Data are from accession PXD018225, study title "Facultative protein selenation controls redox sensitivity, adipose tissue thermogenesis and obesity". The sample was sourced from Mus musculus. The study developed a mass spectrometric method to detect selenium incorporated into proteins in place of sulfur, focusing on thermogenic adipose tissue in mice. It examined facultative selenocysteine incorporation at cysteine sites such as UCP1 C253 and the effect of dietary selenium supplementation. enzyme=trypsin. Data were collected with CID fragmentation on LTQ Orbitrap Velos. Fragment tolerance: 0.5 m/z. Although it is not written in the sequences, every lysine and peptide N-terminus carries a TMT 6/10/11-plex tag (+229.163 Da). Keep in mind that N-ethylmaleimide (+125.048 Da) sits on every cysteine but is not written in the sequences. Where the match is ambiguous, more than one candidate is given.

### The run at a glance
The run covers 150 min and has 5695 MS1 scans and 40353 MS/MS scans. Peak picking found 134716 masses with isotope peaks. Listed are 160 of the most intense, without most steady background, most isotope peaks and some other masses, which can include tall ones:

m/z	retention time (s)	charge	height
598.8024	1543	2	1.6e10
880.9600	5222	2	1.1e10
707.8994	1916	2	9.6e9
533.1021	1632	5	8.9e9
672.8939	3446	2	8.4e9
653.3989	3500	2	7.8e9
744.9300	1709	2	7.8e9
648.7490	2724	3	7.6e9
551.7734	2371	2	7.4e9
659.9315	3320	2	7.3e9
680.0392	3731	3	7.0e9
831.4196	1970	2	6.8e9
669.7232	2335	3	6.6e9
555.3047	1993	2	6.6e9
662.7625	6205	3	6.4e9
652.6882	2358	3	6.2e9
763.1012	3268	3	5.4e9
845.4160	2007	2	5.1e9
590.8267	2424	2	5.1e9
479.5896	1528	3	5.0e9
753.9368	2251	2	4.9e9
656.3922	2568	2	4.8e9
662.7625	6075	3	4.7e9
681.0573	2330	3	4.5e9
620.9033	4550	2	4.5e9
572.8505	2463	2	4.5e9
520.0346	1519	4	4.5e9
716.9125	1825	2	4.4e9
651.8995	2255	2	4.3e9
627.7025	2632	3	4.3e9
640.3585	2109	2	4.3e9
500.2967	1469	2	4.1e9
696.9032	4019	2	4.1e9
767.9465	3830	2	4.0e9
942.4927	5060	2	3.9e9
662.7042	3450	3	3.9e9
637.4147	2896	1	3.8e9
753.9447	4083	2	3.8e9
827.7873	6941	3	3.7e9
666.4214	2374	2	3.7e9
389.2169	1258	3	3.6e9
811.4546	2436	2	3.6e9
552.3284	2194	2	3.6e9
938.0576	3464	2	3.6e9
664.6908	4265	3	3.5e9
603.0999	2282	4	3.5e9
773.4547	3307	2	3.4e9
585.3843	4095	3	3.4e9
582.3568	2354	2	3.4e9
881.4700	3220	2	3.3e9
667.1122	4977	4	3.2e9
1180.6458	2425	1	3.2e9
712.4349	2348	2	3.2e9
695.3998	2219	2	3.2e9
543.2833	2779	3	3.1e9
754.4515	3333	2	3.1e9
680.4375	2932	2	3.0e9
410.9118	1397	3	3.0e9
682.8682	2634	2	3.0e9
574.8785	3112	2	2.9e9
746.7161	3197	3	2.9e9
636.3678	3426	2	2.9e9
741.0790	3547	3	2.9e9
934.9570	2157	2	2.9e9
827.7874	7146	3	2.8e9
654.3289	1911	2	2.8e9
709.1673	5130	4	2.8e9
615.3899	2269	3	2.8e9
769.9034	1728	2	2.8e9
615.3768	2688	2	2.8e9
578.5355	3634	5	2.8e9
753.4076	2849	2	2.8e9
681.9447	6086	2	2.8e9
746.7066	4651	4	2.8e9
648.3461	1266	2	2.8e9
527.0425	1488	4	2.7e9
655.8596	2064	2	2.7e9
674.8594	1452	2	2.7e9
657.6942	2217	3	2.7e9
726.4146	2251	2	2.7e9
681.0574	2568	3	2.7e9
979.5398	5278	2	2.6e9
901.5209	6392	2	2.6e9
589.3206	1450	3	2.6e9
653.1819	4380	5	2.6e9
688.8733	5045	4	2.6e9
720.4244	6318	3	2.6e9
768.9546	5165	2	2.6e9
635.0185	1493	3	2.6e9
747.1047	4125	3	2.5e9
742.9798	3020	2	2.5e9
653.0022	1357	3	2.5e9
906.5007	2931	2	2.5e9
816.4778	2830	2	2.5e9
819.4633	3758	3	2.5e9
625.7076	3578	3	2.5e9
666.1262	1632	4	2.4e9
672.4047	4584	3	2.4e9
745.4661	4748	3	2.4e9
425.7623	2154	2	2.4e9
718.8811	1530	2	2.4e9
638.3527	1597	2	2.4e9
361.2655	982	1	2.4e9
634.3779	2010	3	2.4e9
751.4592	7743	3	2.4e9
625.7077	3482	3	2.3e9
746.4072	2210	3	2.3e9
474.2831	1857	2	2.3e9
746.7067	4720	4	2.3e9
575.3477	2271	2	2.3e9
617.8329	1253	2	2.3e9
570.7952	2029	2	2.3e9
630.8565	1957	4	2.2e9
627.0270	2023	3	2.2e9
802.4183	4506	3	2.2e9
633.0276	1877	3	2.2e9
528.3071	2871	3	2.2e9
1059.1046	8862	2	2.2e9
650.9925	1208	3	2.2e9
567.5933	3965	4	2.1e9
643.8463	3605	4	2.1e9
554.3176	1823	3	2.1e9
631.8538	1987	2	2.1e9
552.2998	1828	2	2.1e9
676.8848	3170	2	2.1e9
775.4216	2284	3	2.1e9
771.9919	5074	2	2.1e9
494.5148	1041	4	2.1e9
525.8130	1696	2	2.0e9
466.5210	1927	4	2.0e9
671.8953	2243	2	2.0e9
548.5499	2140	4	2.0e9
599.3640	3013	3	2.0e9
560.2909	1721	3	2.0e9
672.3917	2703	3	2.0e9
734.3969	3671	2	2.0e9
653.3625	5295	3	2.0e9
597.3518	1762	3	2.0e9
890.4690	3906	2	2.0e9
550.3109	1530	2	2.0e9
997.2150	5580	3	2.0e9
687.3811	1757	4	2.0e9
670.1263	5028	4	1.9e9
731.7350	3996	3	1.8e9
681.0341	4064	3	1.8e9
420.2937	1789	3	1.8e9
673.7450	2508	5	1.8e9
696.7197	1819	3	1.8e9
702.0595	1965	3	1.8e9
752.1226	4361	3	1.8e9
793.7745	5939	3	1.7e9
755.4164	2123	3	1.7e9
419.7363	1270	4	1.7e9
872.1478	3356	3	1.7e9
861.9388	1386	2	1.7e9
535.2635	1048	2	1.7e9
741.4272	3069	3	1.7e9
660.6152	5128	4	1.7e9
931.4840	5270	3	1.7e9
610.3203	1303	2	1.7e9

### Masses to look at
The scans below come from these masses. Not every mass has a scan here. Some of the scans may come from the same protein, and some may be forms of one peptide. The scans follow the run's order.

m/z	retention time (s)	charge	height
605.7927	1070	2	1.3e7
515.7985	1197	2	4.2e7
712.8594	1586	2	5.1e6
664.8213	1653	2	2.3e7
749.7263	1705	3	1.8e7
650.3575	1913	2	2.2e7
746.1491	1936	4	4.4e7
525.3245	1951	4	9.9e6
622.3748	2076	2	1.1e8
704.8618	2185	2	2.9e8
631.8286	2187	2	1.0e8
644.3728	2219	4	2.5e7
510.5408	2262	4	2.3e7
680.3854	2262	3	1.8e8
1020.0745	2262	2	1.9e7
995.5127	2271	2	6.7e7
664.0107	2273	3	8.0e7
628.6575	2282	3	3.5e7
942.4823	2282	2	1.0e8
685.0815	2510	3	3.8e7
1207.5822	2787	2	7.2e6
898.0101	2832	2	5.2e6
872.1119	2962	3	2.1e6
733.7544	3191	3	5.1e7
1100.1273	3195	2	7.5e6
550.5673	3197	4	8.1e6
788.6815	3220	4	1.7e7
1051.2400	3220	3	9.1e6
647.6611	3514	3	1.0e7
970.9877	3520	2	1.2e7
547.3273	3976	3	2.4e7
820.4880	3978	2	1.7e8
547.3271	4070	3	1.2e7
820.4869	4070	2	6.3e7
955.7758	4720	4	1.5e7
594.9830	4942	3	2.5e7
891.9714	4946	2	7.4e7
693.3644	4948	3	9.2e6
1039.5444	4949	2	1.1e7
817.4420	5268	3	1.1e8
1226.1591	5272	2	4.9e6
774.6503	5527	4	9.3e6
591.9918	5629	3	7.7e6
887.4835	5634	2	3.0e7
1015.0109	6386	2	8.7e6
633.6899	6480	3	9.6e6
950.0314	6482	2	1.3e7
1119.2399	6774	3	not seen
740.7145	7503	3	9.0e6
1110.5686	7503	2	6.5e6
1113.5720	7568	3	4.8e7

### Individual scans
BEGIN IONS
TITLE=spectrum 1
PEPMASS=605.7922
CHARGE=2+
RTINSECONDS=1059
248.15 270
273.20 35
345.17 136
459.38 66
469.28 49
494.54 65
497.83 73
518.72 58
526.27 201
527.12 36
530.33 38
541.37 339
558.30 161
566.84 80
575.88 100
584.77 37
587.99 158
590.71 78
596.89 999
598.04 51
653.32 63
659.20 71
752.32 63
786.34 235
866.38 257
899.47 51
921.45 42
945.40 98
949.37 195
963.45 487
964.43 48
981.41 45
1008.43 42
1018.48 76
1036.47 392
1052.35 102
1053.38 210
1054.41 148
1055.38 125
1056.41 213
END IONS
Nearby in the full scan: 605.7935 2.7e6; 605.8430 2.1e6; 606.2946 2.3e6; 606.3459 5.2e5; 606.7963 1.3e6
Possible peptides: {"DNVCYSR": 0.99}
From: Large ribosomal subunit protein mL66 (Mrps18a, Q99N85)
Identified fragments:
mz,ion
653.32,y4
752.32,y5 +V
866.38,y6 +N
345.17,b1 +D
459.38,b2 +N
558.30,b3 +V
786.34,b4 +C
949.37,b5 +Y
1036.47,b6 +S
541.37,b3-NH3
1018.48,b6-H2O
530.33,a3
921.45,a5
1008.43,a6
596.89,p-H2O^2

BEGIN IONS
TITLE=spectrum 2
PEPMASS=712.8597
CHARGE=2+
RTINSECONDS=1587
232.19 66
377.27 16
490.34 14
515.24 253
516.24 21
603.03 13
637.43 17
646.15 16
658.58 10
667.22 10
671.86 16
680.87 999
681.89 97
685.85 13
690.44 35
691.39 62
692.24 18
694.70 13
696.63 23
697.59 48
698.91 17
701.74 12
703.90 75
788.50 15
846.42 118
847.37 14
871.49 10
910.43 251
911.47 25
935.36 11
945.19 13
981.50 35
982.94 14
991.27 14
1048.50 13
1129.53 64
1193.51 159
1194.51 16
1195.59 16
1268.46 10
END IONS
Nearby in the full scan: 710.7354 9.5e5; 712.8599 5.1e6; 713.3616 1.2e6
Possible peptides: {"FLM(+15.99)GTDAPDGR": 0.99}
From: Inactive C-alpha-formylglycine-generating enzyme 2 (Sumf2, Q8BPG6)
Identified fragments:
mz,ion
232.19,y2 +GR
515.24,y5 +APD
910.43,b6
981.50,b7 +A
1193.51,b9 +PD
703.90,p-H2O^2
516.24,y5 isotope
911.47,b6 isotope
1194.51,b9 isotope

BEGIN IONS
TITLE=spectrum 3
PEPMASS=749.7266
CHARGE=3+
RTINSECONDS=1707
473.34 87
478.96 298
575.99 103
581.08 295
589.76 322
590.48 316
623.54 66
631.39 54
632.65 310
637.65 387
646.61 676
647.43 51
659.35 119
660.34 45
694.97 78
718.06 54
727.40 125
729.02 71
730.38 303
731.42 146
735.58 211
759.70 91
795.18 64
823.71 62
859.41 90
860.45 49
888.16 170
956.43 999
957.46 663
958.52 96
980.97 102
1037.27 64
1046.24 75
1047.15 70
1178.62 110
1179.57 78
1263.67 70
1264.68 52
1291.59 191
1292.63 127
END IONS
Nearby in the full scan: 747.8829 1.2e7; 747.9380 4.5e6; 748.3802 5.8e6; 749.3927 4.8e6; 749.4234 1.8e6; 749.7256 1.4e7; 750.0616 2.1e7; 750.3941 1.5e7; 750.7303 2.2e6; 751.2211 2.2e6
Possible peptides: {"TRWETTSSIPEAGEGQIR": 0.99}
From: Iron-sulfur cluster assembly 2 homolog, mitochondrial (Isca2, Q9DCB8)
Identified fragments:
mz,ion
473.34,y4
659.35,y6 +GE
730.38,y7 +A
859.41,y8 +E
956.43,y9 +P
478.96,y9^2
1178.62,b8
589.76,b8^2
1291.59,b9 +I
646.61,b9^2
694.97,b10^2 +P
759.70,b11^2 +E
795.18,b12^2 +A
823.71,b13^2 +G
888.16,b14^2 +E
980.97,b16^2 +GQ
1037.27,b17^2 +I
660.34,y6 isotope
731.42,y7 isotope
860.45,y8 isotope
957.46,y9 isotope
1179.57,b8 isotope
1292.63,b9 isotope

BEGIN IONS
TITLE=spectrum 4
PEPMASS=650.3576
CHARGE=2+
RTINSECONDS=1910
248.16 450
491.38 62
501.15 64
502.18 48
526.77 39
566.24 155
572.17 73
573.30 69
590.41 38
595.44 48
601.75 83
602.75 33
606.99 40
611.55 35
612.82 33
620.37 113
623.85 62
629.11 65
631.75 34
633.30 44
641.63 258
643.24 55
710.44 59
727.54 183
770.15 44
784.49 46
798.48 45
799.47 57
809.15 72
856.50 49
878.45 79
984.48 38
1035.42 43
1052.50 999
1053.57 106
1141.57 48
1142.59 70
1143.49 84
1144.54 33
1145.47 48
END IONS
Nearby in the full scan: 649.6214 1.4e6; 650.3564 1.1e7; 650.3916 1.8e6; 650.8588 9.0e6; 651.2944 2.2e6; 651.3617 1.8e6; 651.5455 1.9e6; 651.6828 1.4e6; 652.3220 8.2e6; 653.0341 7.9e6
Possible peptides: {"LTEHVNAMR": 0.90}
From: Protein bicaudal D homolog 1 (Bicd1, Q8BR07)
Identified fragments:
mz,ion
491.38,y4
590.41,y5 +V
727.54,y6 +H
856.50,y7 +E
641.63,p-H2O^2

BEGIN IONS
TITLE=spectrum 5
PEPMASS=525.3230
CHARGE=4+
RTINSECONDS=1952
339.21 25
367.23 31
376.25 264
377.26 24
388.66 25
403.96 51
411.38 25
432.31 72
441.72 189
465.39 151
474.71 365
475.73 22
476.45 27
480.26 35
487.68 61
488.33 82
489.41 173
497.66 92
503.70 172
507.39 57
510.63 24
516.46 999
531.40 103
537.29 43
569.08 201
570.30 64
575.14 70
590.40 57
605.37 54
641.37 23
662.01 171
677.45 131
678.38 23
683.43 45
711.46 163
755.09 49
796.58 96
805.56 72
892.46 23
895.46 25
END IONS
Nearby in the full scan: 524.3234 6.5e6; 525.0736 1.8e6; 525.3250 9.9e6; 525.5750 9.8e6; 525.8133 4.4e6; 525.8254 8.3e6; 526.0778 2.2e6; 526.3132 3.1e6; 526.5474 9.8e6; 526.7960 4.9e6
Possible peptides: {"KVTHGCIVSTIK": 0.95}
From: Sarcolemmal membrane-associated protein (Slmap, Q3URD3)
Identified fragments:
mz,ion
376.25,y1 +K
489.41,y2 +I
590.40,y3 +T
677.45,y4 +S
605.37,b6^2
662.01,b7^2 +I
441.72,b7^3
711.46,b8^2 +V
474.71,b8^3
755.09,b9^2 +S
503.70,b9^3
805.56,b10^2 +T
796.58,b10-H2O^2
377.26,y1 isotope
678.38,y4 isotope

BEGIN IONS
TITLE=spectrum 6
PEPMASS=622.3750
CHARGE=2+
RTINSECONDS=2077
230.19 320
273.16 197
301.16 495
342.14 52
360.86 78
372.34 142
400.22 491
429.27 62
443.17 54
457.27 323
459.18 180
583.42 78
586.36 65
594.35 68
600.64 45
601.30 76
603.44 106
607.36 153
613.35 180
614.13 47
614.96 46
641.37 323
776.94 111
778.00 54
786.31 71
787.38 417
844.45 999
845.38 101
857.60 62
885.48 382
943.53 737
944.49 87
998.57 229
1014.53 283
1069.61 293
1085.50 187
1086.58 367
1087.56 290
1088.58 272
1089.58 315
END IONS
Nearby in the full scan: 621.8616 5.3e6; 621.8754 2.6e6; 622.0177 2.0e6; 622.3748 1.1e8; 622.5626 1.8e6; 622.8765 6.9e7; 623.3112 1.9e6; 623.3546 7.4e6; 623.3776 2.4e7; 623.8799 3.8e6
Possible peptides: {"AVGPSPFLAR": 0.99}
From: Endonuclease/exonuclease/phosphatase family domain-containing protein 1 (Eepd1, Q3TGW2)
Identified fragments:
mz,ion
603.44,y5
787.38,y7 +PS
844.45,y8 +G
943.53,y9 +V
301.16,b1 +A
400.22,b2 +V
457.27,b3 +G
641.37,b5 +PS
885.48,b7 +PF
998.57,b8 +L
1069.61,b9 +A
342.14,y3-NH3
586.36,y5-NH3
273.16,a1
372.34,a2
429.27,a3
857.60,a7
613.35,p-H2O^2
845.38,y8 isotope
944.49,y9 isotope

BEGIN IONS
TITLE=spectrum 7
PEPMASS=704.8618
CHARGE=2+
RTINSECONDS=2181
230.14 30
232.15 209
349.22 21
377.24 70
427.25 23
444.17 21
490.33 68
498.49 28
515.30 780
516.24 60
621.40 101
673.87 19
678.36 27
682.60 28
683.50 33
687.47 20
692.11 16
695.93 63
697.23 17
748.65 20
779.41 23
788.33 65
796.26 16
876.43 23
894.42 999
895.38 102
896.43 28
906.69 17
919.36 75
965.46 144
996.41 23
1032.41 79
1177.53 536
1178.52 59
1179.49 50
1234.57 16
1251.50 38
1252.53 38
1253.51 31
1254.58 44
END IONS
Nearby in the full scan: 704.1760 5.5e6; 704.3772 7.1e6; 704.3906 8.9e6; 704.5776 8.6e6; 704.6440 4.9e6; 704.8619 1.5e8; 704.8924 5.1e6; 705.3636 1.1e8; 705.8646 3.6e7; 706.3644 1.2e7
Relative to scan 2, the neutral mass is about 16.00 Da lighter. Shared peaks include that scan's y2 and y5. Shifted by that mass: that scan's b6 to 894.42, b7 to 965.46, b9 to 1177.53.
Possible peptides: {"FLMGTDAPDGR": 0.99}
From: Inactive C-alpha-formylglycine-generating enzyme 2 (Sumf2, Q8BPG6)
Identified fragments:
mz,ion
232.15,y2 +GR
444.17,y4 +PD
515.30,y5 +A
788.33,y8 +GTD
919.36,y9 +M
1032.41,y10 +L
377.24,b1 +F
490.33,b2 +L
621.40,b3 +M
678.36,b4 +G
779.41,b5 +T
894.42,b6 +D
965.46,b7 +A
1177.53,b9 +PD
1234.57,b10 +G
427.25,y4-NH3
876.43,b6-H2O
349.22,a1
695.93,p-H2O^2
516.24,y5 isotope
895.38,b6 isotope
1178.52,b9 isotope

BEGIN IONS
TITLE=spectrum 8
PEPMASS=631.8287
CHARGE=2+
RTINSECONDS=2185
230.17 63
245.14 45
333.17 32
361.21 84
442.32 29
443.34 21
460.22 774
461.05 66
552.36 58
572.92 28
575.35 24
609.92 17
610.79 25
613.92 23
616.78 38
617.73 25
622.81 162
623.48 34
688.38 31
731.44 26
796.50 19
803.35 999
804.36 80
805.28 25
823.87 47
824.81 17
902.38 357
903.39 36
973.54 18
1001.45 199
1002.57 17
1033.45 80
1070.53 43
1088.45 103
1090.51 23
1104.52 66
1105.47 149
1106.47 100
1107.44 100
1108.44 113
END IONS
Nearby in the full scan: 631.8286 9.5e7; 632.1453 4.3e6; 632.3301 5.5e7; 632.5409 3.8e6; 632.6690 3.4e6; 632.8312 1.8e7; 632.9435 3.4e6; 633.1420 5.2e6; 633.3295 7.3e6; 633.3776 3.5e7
Possible peptides: {"MVCDVVSR": 0.99}
From: Guanine nucleotide-binding protein G(o) subunit alpha (Gnao1, P18872)
Identified fragments:
mz,ion
575.35,y5
803.35,y6 +C
902.38,y7 +V
688.38,b3 +MVC
1001.45,b6 +DVV
1088.45,b7 +S
245.14,y2-NH3
1070.53,b7-H2O
333.17,a1
361.21,y3 or b1
460.22,y4 or b2
622.81,p-H2O^2
804.36,y6 isotope
903.39,y7 isotope
1002.57,b6 isotope

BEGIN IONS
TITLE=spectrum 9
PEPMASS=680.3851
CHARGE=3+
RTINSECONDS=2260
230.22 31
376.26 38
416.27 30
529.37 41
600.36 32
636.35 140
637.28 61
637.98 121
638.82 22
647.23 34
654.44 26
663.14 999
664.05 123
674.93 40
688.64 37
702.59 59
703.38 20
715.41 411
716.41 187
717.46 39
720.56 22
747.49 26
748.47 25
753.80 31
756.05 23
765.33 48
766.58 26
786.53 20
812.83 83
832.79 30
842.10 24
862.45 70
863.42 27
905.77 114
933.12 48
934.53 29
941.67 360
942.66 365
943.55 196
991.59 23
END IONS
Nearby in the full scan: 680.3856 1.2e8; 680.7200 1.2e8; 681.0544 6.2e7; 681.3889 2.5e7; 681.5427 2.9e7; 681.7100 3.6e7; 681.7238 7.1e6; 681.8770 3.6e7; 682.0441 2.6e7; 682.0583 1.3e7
Possible peptides: {"SVLADFQQREPYK": 0.99}
From: Cartilage-associated protein (Crtap, Q9CYD3)
Identified fragments:
mz,ion
376.26,y1 +K
636.35,y3 +PY
765.33,y4 +E
663.14,y8^2
720.56,y9^2 +D
756.05,y10^2 +A
812.83,y11^2 +L
416.27,b2 +SV
529.37,b3 +L
600.36,b4 +A
715.41,b5 +D
862.45,b6 +F
637.98,b9^2 +QQR
702.59,b10^2 +E
637.28,y3 isotope
716.41,b5 isotope
863.42,b6 isotope

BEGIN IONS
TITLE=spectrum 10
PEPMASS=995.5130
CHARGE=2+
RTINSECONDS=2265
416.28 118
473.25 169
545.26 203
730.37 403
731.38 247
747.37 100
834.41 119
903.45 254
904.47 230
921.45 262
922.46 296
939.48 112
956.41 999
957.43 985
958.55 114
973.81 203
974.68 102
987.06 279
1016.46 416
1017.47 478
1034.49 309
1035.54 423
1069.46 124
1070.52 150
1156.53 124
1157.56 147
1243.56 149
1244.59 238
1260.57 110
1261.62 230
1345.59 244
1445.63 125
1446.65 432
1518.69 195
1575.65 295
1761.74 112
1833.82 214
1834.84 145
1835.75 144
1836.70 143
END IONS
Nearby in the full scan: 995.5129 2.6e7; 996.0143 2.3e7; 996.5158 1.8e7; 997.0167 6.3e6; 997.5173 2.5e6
Against scan 3, this peptide measures about 257.15 Da lighter. The peaks in common include that scan's y4, y7 and y9. Shifted by that mass: scan 3's b8 to 921.45 (b6 here), b9 to 1034.49 (b7 here).
Possible peptides: {"WETTSSIPEAGEGQIR": 0.99}
From: Iron-sulfur cluster assembly 2 homolog, mitochondrial (Isca2, Q9DCB8)
Identified fragments:
mz,ion
473.25,y4
730.37,y7 +AGE
956.41,y9 +PE
1069.46,y10 +I
1156.53,y11 +S
1243.56,y12 +S
1445.63,y14 +TT
545.26,b2 +WE
747.37,b4 +TT
834.41,b5 +S
921.45,b6 +S
1034.49,b7 +I
1260.57,b9 +PE
939.48,y9-NH3
903.45,b6-H2O
1016.46,b7-H2O
416.28,y3 or b1
731.38,y7 isotope

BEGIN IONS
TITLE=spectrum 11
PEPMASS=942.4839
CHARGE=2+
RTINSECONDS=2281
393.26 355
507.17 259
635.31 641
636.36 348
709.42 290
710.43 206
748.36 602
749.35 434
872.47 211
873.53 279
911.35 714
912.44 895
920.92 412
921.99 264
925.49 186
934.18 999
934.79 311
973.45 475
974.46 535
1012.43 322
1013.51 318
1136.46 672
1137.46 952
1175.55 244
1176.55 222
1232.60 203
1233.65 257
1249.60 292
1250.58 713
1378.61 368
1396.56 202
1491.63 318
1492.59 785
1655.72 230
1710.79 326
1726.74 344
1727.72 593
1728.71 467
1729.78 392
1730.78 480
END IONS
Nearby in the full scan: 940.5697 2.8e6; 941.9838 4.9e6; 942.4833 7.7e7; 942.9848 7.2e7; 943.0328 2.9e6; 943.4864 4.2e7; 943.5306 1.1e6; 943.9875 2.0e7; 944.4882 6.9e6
Possible peptides: {"YNQLYTYGYGSVAR": 0.99}
From: Galectin-3-binding protein (Lgals3bp, Q07797)
Identified fragments:
mz,ion
709.42,y7
872.47,y8 +Y
973.45,y9 +T
1136.46,y10 +Y
1249.60,y11 +L
1491.63,y13 +NQ
393.26,b1 +Y
507.17,b2 +N
635.31,b3 +Q
748.36,b4 +L
911.35,b5 +Y
1012.43,b6 +T
1175.55,b7 +Y
1232.60,b8 +G
1378.61,b9-NH3
636.36,b3 isotope
1176.55,b7 isotope

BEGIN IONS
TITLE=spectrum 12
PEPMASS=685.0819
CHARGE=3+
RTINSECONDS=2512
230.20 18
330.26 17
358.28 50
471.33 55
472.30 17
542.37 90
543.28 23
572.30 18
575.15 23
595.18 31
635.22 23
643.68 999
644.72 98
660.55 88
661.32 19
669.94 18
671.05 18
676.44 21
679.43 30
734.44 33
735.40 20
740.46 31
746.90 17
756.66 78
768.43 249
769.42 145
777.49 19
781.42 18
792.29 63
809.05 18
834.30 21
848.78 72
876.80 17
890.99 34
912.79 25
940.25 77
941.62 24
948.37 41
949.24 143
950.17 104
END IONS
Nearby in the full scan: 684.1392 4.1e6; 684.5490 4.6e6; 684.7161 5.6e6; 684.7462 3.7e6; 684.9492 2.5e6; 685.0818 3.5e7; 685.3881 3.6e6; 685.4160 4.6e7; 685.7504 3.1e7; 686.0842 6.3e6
Possible peptides: {"QIAPEPPKPYSLVR": 0.99}
From: Serine/arginine repetitive matrix protein 2 (Srrm2, Q8BTI8)
Identified fragments:
mz,ion
734.44,y6
643.68,y9^2 +PPK
756.66,y11^2 +PE
848.78,y13^2 +IA
358.28,b1 +Q
471.33,b2 +I
542.37,b3 +A
768.43,b5 +PE
660.55,b8^2 +PPK
890.99,b12^2
940.25,b13^2 +V
740.46,a5
472.30,b2 isotope
543.28,b3 isotope
735.40,y6 isotope
769.42,b5 isotope

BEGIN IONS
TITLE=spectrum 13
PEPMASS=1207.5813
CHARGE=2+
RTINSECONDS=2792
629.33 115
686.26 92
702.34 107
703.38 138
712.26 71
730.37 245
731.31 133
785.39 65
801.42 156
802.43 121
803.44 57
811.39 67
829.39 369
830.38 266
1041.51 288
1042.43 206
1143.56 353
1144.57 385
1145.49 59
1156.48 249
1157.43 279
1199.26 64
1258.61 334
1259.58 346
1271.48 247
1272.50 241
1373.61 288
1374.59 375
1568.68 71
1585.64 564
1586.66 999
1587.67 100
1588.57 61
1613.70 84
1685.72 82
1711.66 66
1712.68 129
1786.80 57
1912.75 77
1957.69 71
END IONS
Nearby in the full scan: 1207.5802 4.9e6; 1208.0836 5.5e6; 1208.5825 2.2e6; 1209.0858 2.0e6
Possible peptides: {"CGNTVPDDDNQVVSLSPGSR": 0.90}
From: Laminin subunit beta-1 (Lamb1, P02469)
Identified fragments:
mz,ion
703.38,y7
802.43,y8 +V
1143.56,y11 +NQV
1258.61,y12 +D
1373.61,y13 +D
1585.64,y15 +PD
629.33,b3 +CGN
730.37,b4 +T
829.39,b5 +V
1041.51,b7 +PD
1156.48,b8 +D
1271.48,b9 +D
1711.66,b13
686.26,y7-NH3
785.39,y8-NH3
1568.68,y15-NH3
712.26,b4-H2O
811.39,b5-H2O
702.34,a4
801.42,a5
1199.26,p-NH3^2
731.31,b4 isotope
803.44,y8 isotope
1042.43,b7 isotope
1272.50,b9 isotope

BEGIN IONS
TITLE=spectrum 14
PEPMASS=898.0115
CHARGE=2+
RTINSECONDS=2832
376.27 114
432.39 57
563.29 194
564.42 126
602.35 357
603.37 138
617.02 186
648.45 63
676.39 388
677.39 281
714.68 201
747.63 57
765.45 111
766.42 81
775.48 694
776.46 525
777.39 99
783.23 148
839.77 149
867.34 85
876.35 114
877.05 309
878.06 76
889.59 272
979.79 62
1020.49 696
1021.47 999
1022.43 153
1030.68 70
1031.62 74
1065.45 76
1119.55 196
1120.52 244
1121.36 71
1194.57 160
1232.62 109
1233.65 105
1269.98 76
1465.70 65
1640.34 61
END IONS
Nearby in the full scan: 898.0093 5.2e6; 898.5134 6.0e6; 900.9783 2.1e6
Possible peptides: {"TTMIVPSAYPEK": 0.99}
From: Rho GTPase-activating protein 29 (Arhgap29, Q8CGF1)
Identified fragments:
mz,ion
376.27,y1 +K
602.35,y3 +PE
765.45,y4 +Y
1020.49,y7 +PSA
1119.55,y8 +V
1232.62,y9 +I
617.02,y9^2
432.39,b2 +TT
563.29,b3 +M
676.39,b4 +I
775.48,b5 +V
1030.68,b8 +PSA
648.45,a4
603.37,y3 isotope
1233.65,y9 isotope

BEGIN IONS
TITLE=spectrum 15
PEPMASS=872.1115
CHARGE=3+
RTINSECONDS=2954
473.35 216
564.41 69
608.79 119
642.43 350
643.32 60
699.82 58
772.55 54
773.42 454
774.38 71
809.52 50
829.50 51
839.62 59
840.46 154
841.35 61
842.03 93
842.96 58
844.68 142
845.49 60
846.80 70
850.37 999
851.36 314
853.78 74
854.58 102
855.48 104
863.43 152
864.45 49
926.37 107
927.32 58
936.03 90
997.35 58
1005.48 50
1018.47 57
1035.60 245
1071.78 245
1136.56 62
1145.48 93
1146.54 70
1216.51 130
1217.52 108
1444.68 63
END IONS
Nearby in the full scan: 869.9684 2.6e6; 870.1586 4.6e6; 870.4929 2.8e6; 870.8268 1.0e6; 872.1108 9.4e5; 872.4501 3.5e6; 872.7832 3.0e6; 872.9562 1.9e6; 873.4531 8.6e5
Possible peptides: {"SDPDSEATLACPVQTSGQPK": 0.90}
From: Rho GTPase-activating protein 29 (Arhgap29, Q8CGF1)
Identified fragments:
mz,ion
473.35,y2 +PK
699.82,y10^2
1145.48,b9
1216.51,b10 +A
608.79,b10^2
1444.68,b11 +C
1071.78,b18^2
829.50,y6-NH3
926.37,b15-H2O^2
1146.54,b9 isotope
1217.52,b10 isotope

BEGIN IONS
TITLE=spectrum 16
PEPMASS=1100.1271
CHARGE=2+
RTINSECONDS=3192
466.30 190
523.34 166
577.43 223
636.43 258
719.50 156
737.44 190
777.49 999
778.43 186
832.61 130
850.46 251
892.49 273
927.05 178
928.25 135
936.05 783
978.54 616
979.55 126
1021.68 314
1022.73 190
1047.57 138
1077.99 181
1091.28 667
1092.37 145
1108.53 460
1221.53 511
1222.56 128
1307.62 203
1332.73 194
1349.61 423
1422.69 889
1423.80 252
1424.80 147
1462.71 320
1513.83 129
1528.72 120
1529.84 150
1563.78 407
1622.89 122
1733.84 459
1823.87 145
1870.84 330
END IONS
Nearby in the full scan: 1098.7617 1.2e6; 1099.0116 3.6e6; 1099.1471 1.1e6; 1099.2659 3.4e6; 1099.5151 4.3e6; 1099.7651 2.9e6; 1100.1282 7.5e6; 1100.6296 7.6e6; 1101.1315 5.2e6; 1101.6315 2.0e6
Possible peptides: {"VHGLTLQISEDSLSNK": 0.99}
From: Monofunctional C1-tetrahydrofolate synthase, mitochondrial (Mthfd1l, Q3V3R1)
Identified fragments:
mz,ion
577.43,y3 +SNK
777.49,y5 +SL
892.49,y6 +D
1021.68,y7 +E
1108.53,y8 +S
1221.53,y9 +I
1349.61,y10 +Q
1462.71,y11 +L
1563.78,y12 +T
1733.84,y14 +GL
1870.84,y15 +H
936.05,y15^2
466.30,b2 +VH
523.34,b3 +G
636.43,b4 +L
737.44,b5 +T
850.46,b6 +L
978.54,b7 +Q
1307.62,b10 +ISE
1422.69,b11 +D
1622.89,b13 +SL
1823.87,b15 +SN
1332.73,y10-NH3
927.05,y15-H2O^2
719.50,b5-H2O
832.61,b6-H2O
1091.28,p-H2O^2
778.43,y5 isotope
979.55,b7 isotope
1022.73,y7 isotope
1222.56,y9 isotope
1423.80,b11 isotope

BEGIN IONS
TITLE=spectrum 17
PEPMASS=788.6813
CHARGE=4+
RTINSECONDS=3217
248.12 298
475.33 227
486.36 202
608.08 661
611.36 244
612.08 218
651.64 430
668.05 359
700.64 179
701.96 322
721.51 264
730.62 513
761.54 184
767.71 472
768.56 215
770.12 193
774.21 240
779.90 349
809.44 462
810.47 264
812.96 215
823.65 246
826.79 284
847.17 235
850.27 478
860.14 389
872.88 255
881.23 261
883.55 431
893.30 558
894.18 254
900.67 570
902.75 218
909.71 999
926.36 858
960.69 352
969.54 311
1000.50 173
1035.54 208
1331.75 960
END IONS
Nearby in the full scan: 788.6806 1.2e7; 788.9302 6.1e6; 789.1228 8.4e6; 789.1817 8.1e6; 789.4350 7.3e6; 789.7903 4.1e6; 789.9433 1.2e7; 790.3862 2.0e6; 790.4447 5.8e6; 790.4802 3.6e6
Possible peptides: {"QQPPEPEWIGDGEGTSPADKVVK": 0.99}
From: ATP-binding cassette sub-family F member 1 (Abcf1, Q6P542)
Identified fragments:
mz,ion
475.33,y2 +VK
608.08,y7^2
651.64,y8^2 +S
701.96,y9^2 +T
730.62,y10^2 +G
823.65,y12^2 +GE
881.23,y13^2 +D
909.71,y14^2 +G
486.36,b2 +QQ
809.44,b5 +PPE
1035.54,b7 +PE
611.36,b8^2 +W
668.05,b9^2 +I
847.17,b13^2
926.36,b15^2 +GT
969.54,b16^2 +S
960.69,b16-H2O^2
810.47,b5 isotope

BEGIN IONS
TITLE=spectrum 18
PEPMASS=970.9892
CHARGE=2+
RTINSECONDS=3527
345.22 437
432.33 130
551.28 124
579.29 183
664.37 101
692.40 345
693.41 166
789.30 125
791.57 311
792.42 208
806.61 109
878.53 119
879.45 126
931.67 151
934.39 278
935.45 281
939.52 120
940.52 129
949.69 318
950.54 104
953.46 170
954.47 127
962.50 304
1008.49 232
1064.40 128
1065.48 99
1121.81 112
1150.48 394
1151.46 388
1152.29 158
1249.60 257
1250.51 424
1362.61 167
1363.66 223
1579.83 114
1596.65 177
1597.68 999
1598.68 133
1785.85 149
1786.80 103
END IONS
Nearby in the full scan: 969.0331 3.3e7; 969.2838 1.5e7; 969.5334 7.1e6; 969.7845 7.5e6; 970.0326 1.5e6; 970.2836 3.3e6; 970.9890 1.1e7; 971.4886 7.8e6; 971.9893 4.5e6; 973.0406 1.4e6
Possible peptides: {"DSFIVSEGANTMDIGR": 0.99}
From: 2-hydroxyacyl-CoA lyase 1 (Hacl1, Q9QXE0)
Identified fragments:
mz,ion
934.39,y9
1150.48,y11 +SE
1362.61,y13 +IV
432.33,b2 +DS
579.29,b3 +F
791.57,b5 +IV
878.53,b6 +S
1064.40,b8 +EG
789.30,y7-NH3
551.28,a3
664.37,a4
345.22,y3 or b1
692.40,b4 or y6
1249.60,y12 or b10
1579.83,y15-NH3 or b13-NH3
1596.65,b13 or y15
1065.48,b8 isotope

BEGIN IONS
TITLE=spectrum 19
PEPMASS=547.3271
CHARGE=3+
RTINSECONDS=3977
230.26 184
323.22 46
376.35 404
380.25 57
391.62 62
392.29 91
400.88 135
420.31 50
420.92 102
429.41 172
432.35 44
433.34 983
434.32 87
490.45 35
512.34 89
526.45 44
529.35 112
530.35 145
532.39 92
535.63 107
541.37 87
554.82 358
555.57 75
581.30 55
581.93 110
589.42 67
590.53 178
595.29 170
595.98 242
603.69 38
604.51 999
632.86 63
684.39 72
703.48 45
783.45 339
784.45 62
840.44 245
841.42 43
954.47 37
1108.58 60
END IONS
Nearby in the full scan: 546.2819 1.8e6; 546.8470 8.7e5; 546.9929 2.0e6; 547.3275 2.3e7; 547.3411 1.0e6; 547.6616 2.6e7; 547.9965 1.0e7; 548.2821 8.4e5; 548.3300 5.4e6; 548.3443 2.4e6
Possible peptides: {"ICIVGPNGVGK": 0.99}
From: ATP-binding cassette sub-family F member 1 (Abcf1, Q6P542)
Identified fragments:
mz,ion
376.35,y1 +K
433.34,y2 +G
532.39,y3 +V
589.42,y4 +G
703.48,y5 +N
400.88,y6^2 +P
429.41,y7^2 +G
535.63,y9^2 +IV
684.39,b3 +ICI
783.45,b4 +V
840.44,b5 +G
420.92,b5^2
1108.58,b8 +PNG
554.82,b8^2
604.51,b9^2 +V
632.86,b10^2 +G
595.29,b9-H2O^2
541.37,p-H2O^3
434.32,y2 isotope
784.45,b4 isotope
841.42,b5 isotope

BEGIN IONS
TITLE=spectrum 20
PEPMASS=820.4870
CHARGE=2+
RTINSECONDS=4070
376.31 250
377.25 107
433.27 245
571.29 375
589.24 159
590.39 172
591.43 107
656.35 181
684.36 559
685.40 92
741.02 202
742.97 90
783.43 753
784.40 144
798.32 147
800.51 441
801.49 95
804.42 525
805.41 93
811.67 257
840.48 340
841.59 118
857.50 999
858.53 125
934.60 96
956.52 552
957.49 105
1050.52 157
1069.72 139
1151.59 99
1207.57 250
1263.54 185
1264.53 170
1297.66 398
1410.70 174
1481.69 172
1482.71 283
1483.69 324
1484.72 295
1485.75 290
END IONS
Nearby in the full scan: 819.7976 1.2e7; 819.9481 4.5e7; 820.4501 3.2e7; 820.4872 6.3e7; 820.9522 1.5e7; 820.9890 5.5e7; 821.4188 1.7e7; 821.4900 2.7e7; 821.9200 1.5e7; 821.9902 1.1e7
Same neutral mass as scan 19, at another charge, but 2 min later. Shared peaks include that scan's b3, b4, b5, y1, y2 and y4.
Possible peptides: {"ICIVGPNGVGK": 0.99}
From: ATP-binding cassette sub-family F member 1 (Abcf1, Q6P542)
Identified fragments:
mz,ion
376.31,y1 +K
433.27,y2 +G
589.24,y4 +GV
800.51,y6 +PN
857.50,y7 +G
956.52,y8 +V
1069.72,y9 +I
1297.66,y10 +C
571.29,b2 +IC
684.36,b3 +I
783.43,b4 +V
840.48,b5 +G
1207.57,b9
656.35,a3
811.67,p-H2O^2
685.40,b3 isotope
784.40,b4 isotope
801.49,y6 isotope
841.59,b5 isotope
858.53,y7 isotope
957.49,y8 isotope

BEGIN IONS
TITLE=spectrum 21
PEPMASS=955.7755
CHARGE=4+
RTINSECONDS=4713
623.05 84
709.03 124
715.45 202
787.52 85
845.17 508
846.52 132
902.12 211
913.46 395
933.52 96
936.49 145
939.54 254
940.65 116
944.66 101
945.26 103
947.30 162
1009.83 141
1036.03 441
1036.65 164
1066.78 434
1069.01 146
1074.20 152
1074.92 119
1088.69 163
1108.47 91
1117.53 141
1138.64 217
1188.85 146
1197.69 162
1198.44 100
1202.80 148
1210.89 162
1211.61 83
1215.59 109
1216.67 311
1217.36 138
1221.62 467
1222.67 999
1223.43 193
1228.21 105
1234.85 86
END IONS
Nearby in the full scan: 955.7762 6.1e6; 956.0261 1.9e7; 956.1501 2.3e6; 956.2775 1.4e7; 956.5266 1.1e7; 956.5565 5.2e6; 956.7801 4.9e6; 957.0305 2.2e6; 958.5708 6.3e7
Possible peptides: {"LQEDATKAEEDLSEEEQSQLNQLKK": 0.99}
From: Nitric oxide-associated protein 1 (Noa1, Q9JJG9)
Identified fragments:
mz,ion
846.52,y3 +LKK
1088.69,y5 +NQ
709.03,y8^2 +SQL
1066.78,y14^2
1188.85,y16^2 +ED
1036.03,y21^3
1117.53,y23^3 +ED
715.45,b4
623.05,b7^2 +ATK
787.52,b10^2 +AEE
845.17,b11^2 +D
945.26,b13^2 +LS
1074.20,b15^2 +EE
1138.64,b16^2 +E
1202.80,b17^2 +Q
1009.83,b14^2 or y13^2

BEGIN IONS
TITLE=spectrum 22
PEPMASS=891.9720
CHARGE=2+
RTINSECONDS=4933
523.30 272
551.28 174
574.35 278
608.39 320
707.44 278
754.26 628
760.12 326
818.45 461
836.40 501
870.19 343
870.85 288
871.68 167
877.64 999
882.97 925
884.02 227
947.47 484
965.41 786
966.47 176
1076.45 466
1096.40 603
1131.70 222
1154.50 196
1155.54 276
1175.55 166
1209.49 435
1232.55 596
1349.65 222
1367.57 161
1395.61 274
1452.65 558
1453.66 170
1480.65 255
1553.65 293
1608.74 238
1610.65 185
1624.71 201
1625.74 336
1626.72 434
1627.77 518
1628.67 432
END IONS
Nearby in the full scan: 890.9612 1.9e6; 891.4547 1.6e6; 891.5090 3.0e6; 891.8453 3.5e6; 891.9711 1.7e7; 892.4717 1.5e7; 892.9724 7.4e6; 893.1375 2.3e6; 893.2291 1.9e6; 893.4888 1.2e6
Possible peptides: {"TGYGVEEMISALQR": 0.99}
From: Nitric oxide-associated protein 1 (Noa1, Q9JJG9)
Identified fragments:
mz,ion
574.35,y5
818.45,y7 +MI
947.47,y8 +E
1076.45,y9 +E
1175.55,y10 +V
1232.55,y11 +G
1395.61,y12 +Y
1452.65,y13 +G
551.28,b3 +TGY
608.39,b4 +G
707.44,b5 +V
836.40,b6 +E
965.41,b7 +E
1096.40,b8 +M
1209.49,b9 +I
1367.57,b11 +SA
1480.65,b12 +L
1608.74,b13 +Q
1349.65,b11-H2O
523.30,a3
882.97,p-H2O^2
966.47,b7 isotope
1453.66,y13 isotope

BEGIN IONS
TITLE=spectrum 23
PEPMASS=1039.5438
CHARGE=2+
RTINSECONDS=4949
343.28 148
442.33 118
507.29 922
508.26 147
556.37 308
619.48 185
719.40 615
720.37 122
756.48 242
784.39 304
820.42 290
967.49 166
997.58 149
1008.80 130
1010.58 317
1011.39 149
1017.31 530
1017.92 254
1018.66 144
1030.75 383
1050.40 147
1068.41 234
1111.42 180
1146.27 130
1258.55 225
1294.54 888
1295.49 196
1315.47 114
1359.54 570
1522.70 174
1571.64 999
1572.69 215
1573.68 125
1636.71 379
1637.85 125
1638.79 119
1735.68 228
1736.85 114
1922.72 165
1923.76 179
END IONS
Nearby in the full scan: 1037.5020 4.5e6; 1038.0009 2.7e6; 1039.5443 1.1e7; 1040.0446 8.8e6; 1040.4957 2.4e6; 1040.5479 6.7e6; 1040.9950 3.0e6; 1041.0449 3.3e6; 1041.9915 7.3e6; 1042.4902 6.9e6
Possible peptides: {"LVNCPETFTPDMK": 0.99}
From: Pyruvate dehydrogenase phosphatase regulatory subunit, mitochondrial (Pdpr, Q7TSQ8)
Identified fragments:
mz,ion
507.29,y2 +MK
719.40,y4 +PD
820.42,y5 +T
967.49,y6 +F
1068.41,y7 +T
1294.54,y9 +PE
1522.70,y10 +C
1636.71,y11 +N
1735.68,y12 +V
343.28,b1 +L
442.33,b2 +V
556.37,b3 +N
784.39,b4 +C
1010.58,b6 +PE
1111.42,b7 +T
1258.55,b8 +F
1359.54,b9 +T
1571.64,b11 +PD
756.48,a4
1030.75,p-H2O^2
508.26,y2 isotope
720.37,y4 isotope
1011.39,b6 isotope
1295.49,y9 isotope
1572.69,b11 isotope
1637.85,y11 isotope
1736.85,y12 isotope

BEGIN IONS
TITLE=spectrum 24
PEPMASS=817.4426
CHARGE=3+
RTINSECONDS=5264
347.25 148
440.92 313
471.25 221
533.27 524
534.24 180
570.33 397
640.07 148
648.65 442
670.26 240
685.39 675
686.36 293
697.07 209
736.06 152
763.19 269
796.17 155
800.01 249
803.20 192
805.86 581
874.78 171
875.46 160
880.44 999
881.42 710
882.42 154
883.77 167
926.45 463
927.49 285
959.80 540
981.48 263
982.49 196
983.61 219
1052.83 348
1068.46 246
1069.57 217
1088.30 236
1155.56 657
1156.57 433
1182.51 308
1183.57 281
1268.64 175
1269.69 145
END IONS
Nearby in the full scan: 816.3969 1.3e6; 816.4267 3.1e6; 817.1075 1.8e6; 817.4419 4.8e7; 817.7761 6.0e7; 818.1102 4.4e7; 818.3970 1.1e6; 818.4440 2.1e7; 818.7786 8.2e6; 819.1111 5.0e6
Possible peptides: {"GAIVDQLGGDLNSTPLHWATR": 0.99}
From: Palmitoyltransferase ZDHHC17 (Zdhhc17, Q80TN5)
Identified fragments:
mz,ion
347.25,y3 +ATR
533.27,y4 +W
670.26,y5 +H
880.44,y7 +PL
440.92,y7^2
981.48,y8 +T
1068.46,y9 +S
1182.51,y10 +N
648.65,y11^2 +L
763.19,y14^2 +GGD
883.77,y16^2 +QL
471.25,b3 +GAI
570.33,b4 +V
685.39,b5 +D
926.45,b7 +QL
983.61,b8 +G
1155.56,b10 +GD
1268.64,b11 +L
959.80,b17^2
1052.83,b18^2 +W
1088.30,b19^2 +A
534.24,y4 isotope
686.36,b5 isotope
881.42,y7 isotope
927.49,b7 isotope
982.49,y8 isotope
1156.57,b10 isotope
1183.57,y10 isotope
1269.69,b11 isotope

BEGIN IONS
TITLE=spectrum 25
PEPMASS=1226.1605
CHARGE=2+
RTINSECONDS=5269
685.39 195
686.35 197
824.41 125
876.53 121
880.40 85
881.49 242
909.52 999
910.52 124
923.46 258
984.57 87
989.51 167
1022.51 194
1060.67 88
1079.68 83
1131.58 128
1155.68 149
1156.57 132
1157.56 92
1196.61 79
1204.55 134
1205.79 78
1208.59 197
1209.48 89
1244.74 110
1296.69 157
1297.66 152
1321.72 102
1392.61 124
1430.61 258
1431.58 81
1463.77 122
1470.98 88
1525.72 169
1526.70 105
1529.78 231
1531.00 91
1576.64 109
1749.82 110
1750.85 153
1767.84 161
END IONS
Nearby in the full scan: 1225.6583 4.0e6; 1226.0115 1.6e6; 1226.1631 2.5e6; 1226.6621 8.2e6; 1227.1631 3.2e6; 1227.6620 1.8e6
Possible peptides: {"GAIVDQLGGDLNSTPLHWATR as its M+1 isotope": 0.35, "GAIVDQLGGDLN(+0.98)STPLHWATR": 0.20, "AAKSDGAAAVAGPGPEGPAGADR": 0.05}
From: Palmitoyltransferase ZDHHC17 (Zdhhc17, Q80TN5), if the peptide is right
Identified fragments, taking the likeliest candidate:
mz,ion
880.40,y7
685.39,b5
1155.68,b10
1392.61,y12-H2O
909.52,b7-NH3
1022.51,b9-H2O
910.52,b7-NH3 isotope
1156.57,b10 isotope

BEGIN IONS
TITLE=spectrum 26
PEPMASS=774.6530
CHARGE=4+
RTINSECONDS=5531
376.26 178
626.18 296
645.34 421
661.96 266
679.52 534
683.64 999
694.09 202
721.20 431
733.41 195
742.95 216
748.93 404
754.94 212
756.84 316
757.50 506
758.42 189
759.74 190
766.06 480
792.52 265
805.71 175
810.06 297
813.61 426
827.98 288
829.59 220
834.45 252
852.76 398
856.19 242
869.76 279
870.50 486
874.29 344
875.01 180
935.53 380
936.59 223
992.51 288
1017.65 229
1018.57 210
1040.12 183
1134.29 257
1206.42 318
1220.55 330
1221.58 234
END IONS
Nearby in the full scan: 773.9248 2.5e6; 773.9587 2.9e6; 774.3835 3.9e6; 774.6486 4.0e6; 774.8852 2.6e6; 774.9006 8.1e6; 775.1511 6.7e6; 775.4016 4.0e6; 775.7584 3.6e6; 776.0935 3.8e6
Possible peptides: {"MGQVLAGMHDQDLIHGDLTTSNMLLR": 0.99}
From: EKC/KEOPS complex subunit Tp53rkb (Tp53rkb, Q99PW4)
Identified fragments:
mz,ion
733.41,y6
834.45,y7 +T
935.53,y8 +T
1220.55,y11 +GDL
679.52,y12^2 +H
792.52,y14^2 +LI
1040.12,y18^2
1134.29,y20^2 +GM
645.34,b4
829.59,b6 +LA
1017.65,b8 +GM
813.61,b13^2
683.64,b17^3
721.20,b18^3 +L
754.94,b19^3 +T
756.84,b12^2 or y20^3
936.59,y8 isotope
1221.58,y11 isotope

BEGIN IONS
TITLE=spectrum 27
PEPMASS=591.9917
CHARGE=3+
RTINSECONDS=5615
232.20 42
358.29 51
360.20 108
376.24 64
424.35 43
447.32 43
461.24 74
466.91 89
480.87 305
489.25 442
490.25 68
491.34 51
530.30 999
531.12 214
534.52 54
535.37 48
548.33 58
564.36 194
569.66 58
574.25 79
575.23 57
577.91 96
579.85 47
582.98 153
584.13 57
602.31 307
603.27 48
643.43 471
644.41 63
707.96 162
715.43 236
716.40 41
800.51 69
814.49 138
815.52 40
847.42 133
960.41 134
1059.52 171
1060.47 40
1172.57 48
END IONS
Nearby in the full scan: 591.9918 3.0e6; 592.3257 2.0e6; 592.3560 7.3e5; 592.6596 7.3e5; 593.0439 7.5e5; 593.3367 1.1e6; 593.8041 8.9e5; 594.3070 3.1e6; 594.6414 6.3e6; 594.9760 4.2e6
Possible peptides: {"MGWQDIVLLEQGR": 0.99}
From: Pyruvate dehydrogenase phosphatase regulatory subunit, mitochondrial (Pdpr, Q7TSQ8)
Identified fragments:
mz,ion
232.20,y2 +GR
360.20,y3 +Q
489.25,y4 +E
602.31,y5 +L
715.43,y6 +L
358.29,y6^2
814.49,y7 +V
847.42,b5
960.41,b6 +I
480.87,b6^2
1059.52,b7 +V
530.30,b7^2
1172.57,b8 +L
643.43,b9^2 +L
800.51,b12^2 +EQG
577.91,b8-H2O^2
490.25,y4 isotope
603.27,y5 isotope
716.40,y6 isotope
815.52,y7 isotope
1060.47,b7 isotope

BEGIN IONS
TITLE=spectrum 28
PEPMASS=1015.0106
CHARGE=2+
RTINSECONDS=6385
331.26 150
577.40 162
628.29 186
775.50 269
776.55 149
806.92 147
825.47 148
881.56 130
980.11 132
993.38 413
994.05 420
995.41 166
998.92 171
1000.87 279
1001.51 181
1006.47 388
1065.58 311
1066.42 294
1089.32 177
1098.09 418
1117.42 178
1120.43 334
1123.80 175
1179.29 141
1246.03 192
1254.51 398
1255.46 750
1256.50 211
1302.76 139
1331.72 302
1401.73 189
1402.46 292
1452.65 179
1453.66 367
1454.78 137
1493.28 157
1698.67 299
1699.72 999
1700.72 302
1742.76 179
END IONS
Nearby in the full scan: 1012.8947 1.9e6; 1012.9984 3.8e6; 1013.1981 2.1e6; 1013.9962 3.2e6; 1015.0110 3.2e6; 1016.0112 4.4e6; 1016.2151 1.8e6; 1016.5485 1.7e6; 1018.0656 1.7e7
Possible peptides: {"TPSLFPCASGAFSSFR": 0.60}
From: Galectin-3-binding protein (Lgals3bp, Q07797), if the peptide is right
Identified fragments:
mz,ion
1254.51,y11
1401.73,y12 +F
1698.67,y15 +PSL
331.26,b1 +T
628.29,b4 +PSL
775.50,b5 +F
776.55,b5 isotope

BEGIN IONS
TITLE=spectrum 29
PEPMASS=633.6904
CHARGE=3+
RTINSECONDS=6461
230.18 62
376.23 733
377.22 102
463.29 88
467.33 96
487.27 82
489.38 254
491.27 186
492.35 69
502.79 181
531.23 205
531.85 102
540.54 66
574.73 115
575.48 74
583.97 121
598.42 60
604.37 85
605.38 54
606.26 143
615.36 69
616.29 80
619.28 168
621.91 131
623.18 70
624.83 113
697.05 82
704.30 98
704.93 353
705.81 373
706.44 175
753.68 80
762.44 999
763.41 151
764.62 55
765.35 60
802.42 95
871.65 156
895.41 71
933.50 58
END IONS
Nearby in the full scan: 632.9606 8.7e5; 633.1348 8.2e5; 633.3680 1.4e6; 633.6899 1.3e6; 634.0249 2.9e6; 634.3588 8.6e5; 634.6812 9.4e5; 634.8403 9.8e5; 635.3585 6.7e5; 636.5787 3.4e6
Possible peptides: {"ASLVAMMAGSDFIK": 0.90}
From: Deoxyribose-phosphate aldolase (Dera, Q91YP3)
Identified fragments:
mz,ion
376.23,y1 +K
489.38,y2 +I
895.41,y6
802.42,b6
933.50,b7 +M
467.33,b7^2
502.79,b8^2 +A
531.23,b9^2 +G
574.73,b10^2 +S
705.81,b12^2 +DF
762.44,b13^2 +I
619.28,y3-NH3
623.18,b11-H2O^2
697.05,b12-H2O^2
377.22,y1 isotope

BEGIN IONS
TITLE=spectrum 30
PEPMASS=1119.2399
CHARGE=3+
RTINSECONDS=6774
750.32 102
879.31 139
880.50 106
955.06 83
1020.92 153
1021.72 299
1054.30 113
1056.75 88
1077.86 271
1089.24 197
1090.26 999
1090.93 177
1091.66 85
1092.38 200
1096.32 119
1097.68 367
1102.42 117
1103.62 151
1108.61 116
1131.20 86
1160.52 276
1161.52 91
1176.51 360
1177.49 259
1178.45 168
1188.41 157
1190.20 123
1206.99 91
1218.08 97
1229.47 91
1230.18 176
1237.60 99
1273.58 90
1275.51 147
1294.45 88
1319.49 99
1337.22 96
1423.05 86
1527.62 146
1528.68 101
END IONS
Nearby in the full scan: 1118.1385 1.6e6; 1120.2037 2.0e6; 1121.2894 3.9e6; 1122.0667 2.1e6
Possible peptides: {"EEVPEEAFPGAAAPLLTQVPTVEAPEM(+15.99)MR as its M+1 isotope": 0.40, "EEVPEEAFPGAAAPLLTQVPTVEAPEMM(+15.99)R as its M+1 isotope": 0.40, "EEVPEEAFPGAAAPLLTQVPTVEAP(+15.99)EMMR as its M+1 isotope": 0.10}
From: Bcl-2-like protein 13 (Bcl2l13, P59017)
Identified fragments, taking the likeliest candidate:
mz,ion
750.32,y6
879.31,y7 +E
1176.51,y10 +PTV
1275.51,y11 +V
1020.92,y19^2
1097.68,y21^2 +PG
1206.99,y23^2 +AF
1160.52,b8
1527.62,b13
1090.26,b19^2
1161.52,b8 isotope
1177.49,y10 isotope
1528.68,b13 isotope

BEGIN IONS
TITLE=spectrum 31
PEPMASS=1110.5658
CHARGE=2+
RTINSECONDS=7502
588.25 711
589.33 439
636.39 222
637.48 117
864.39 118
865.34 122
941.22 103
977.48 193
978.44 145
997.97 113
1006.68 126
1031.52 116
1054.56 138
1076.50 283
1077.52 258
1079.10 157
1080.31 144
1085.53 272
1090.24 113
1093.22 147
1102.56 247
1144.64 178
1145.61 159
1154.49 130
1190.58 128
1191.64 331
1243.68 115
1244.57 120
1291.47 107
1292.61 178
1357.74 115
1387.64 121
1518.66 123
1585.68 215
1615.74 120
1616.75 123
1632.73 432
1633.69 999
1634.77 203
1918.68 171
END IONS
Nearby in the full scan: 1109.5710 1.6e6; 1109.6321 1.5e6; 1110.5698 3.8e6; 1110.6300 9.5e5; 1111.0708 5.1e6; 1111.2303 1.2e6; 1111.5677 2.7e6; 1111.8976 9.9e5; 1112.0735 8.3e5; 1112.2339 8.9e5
Possible peptides: {"NYECLVNTLLDGVEQR": 0.90}
From: Proteasome activator complex subunit 4 (Psme4, Q5SSW2)
Identified fragments:
mz,ion
588.25,y5
1144.64,y10
1243.68,y11 +V
636.39,b3 +NYE
864.39,b4 +C
977.48,b5 +L
1076.50,b6 +V
1190.58,b7 +N
1632.73,b11
1387.64,b9-NH3
1615.74,b11-NH3
637.48,b3 isotope
978.44,b5 isotope
1145.61,y10 isotope
1616.75,b11-NH3 isotope

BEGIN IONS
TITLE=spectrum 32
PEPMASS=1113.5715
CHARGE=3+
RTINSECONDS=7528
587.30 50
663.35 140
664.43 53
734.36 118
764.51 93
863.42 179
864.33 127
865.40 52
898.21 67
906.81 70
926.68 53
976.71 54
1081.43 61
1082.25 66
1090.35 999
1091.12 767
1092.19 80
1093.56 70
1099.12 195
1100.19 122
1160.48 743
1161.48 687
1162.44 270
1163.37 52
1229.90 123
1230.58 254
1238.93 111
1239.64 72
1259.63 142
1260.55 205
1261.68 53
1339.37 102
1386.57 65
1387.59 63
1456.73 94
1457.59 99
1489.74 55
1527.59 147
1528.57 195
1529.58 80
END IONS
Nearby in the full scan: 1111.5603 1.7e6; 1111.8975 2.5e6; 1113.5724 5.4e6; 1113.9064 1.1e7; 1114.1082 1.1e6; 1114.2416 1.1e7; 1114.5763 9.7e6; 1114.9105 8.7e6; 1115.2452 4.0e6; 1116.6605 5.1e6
Possible peptides: {"EEVPEEAFPGAAAPLLTQVPTVEAPEMMR": 0.90}
From: Bcl-2-like protein 13 (Bcl2l13, P59017)
Identified fragments:
mz,ion
663.35,y5
734.36,y6 +A
863.42,y7 +E
1259.63,y11
906.81,y16^2
587.30,b3 +EEV
1456.73,b12
764.51,b13^2 +A
976.71,b17^2
1238.93,b22^2
1239.64,b9-H2O
1229.90,b22-H2O^2
1090.35,y21^2 or b19^2
1160.48,y10 or b8
664.43,y5 isotope
864.33,y7 isotope
1457.59,b12 isotope

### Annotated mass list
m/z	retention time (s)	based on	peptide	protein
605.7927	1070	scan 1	DNVCYSR	Mrps18a
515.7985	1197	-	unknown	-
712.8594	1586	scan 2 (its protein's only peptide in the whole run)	FLM(+15.99)GTDAPDGR	Sumf2 (rests on one peptide)
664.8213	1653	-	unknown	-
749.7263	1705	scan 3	TRWETTSSIPEAGEGQIR	Isca2
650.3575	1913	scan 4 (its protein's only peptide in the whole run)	LTEHVNAMR	Bicd1 (rests on one peptide)
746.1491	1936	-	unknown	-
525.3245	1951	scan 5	KVTHGCIVSTIK	Slmap
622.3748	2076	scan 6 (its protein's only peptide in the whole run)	AVGPSPFLAR	Eepd1 (rests on one peptide)
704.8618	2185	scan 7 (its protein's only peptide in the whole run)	FLMGTDAPDGR	Sumf2 (rests on one peptide)
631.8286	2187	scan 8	MVCDVVSR	Gnao1
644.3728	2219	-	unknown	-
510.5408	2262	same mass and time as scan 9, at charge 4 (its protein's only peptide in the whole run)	SVLADFQQREPYK	Crtap (rests on one peptide)
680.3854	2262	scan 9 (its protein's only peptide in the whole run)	SVLADFQQREPYK	Crtap (rests on one peptide)
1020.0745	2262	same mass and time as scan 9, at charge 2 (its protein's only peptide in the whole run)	SVLADFQQREPYK	Crtap (rests on one peptide)
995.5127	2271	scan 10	WETTSSIPEAGEGQIR	Isca2
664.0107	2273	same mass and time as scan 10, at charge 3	WETTSSIPEAGEGQIR	Isca2
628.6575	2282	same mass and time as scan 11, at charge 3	YNQLYTYGYGSVAR	Lgals3bp
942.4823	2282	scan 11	YNQLYTYGYGSVAR	Lgals3bp
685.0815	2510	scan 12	QIAPEPPKPYSLVR	Srrm2
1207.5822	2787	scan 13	CGNTVPDDDNQVVSLSPGSR	Lamb1
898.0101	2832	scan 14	TTMIVPSAYPEK	Arhgap29
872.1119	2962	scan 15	SDPDSEATLACPVQTSGQPK	Arhgap29
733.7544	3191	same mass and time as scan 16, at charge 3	VHGLTLQISEDSLSNK	Mthfd1l
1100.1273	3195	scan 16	VHGLTLQISEDSLSNK	Mthfd1l
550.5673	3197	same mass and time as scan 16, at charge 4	VHGLTLQISEDSLSNK	Mthfd1l
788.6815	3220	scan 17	QQPPEPEWIGDGEGTSPADKVVK	Abcf1
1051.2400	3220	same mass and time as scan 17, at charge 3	QQPPEPEWIGDGEGTSPADKVVK	Abcf1
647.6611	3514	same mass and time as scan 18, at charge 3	DSFIVSEGANTMDIGR	Hacl1
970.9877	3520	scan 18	DSFIVSEGANTMDIGR	Hacl1
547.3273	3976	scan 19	ICIVGPNGVGK	Abcf1
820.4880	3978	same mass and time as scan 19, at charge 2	ICIVGPNGVGK	Abcf1
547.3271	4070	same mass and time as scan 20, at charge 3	ICIVGPNGVGK	Abcf1
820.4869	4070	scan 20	ICIVGPNGVGK	Abcf1
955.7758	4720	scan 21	LQEDATKAEEDLSEEEQSQLNQLKK	Noa1
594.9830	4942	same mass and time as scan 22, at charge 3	TGYGVEEMISALQR	Noa1
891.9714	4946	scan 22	TGYGVEEMISALQR	Noa1
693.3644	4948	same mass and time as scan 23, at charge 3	LVNCPETFTPDMK	Pdpr
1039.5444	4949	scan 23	LVNCPETFTPDMK	Pdpr
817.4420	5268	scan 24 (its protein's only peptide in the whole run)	GAIVDQLGGDLNSTPLHWATR	Zdhhc17 (rests on one peptide)
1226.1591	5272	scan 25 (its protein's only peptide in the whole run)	GAIVDQLGGDLNSTPLHWATR as its M+1 isotope (only a guess)	Zdhhc17, if the peptide is right (rests on one peptide)
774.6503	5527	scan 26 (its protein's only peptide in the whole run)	MGQVLAGMHDQDLIHGDLTTSNMLLR	Tp53rkb (rests on one peptide)
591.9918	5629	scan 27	MGWQDIVLLEQGR	Pdpr
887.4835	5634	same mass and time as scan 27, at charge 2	MGWQDIVLLEQGR	Pdpr
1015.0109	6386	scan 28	TPSLFPCASGAFSSFR (uncertain)	Lgals3bp, if the peptide is right
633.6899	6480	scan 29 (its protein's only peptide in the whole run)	ASLVAMMAGSDFIK	Dera (rests on one peptide)
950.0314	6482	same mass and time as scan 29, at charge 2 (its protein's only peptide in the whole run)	ASLVAMMAGSDFIK	Dera (rests on one peptide)
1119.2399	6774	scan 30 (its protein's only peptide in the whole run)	EEVPEEAFPGAAAPLLTQVPTVEAPEM(+15.99)MR as its M+1 isotope (site uncertain)	Bcl2l13 (rests on one peptide)
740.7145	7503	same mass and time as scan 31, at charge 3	NYECLVNTLLDGVEQR	Psme4
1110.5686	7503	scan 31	NYECLVNTLLDGVEQR	Psme4
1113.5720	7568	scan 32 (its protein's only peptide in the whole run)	EEVPEEAFPGAAAPLLTQVPTVEAPEMMR	Bcl2l13 (rests on one peptide)

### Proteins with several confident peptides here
- Scans 3 and 10: 2 peptides of Iron-sulfur cluster assembly 2 homolog, mitochondrial (Isca2, Q9DCB8). These scans cover residues 34-51 of its 154 residues.
- Scans 14 and 15: 2 peptides of Rho GTPase-activating protein 29 (Arhgap29, Q8CGF1). These scans cover residues 1104-1115 and 1210-1229 of its 1266 residues.
- Scans 17, 19 and 20: 2 peptides of ATP-binding cassette sub-family F member 1 (Abcf1, Q6P542). These scans cover residues 7-29 and 646-656 of its 837 residues.
- Scans 21 and 22: 2 peptides of Nitric oxide-associated protein 1 (Noa1, Q9JJG9). These scans cover residues 322-335 and 409-433 of its 693 residues.
- Scans 23 and 27: 2 peptides of Pyruvate dehydrogenase phosphatase regulatory subunit, mitochondrial (Pdpr, Q7TSQ8). These scans cover residues 63-75 and 353-365 of its 878 residues.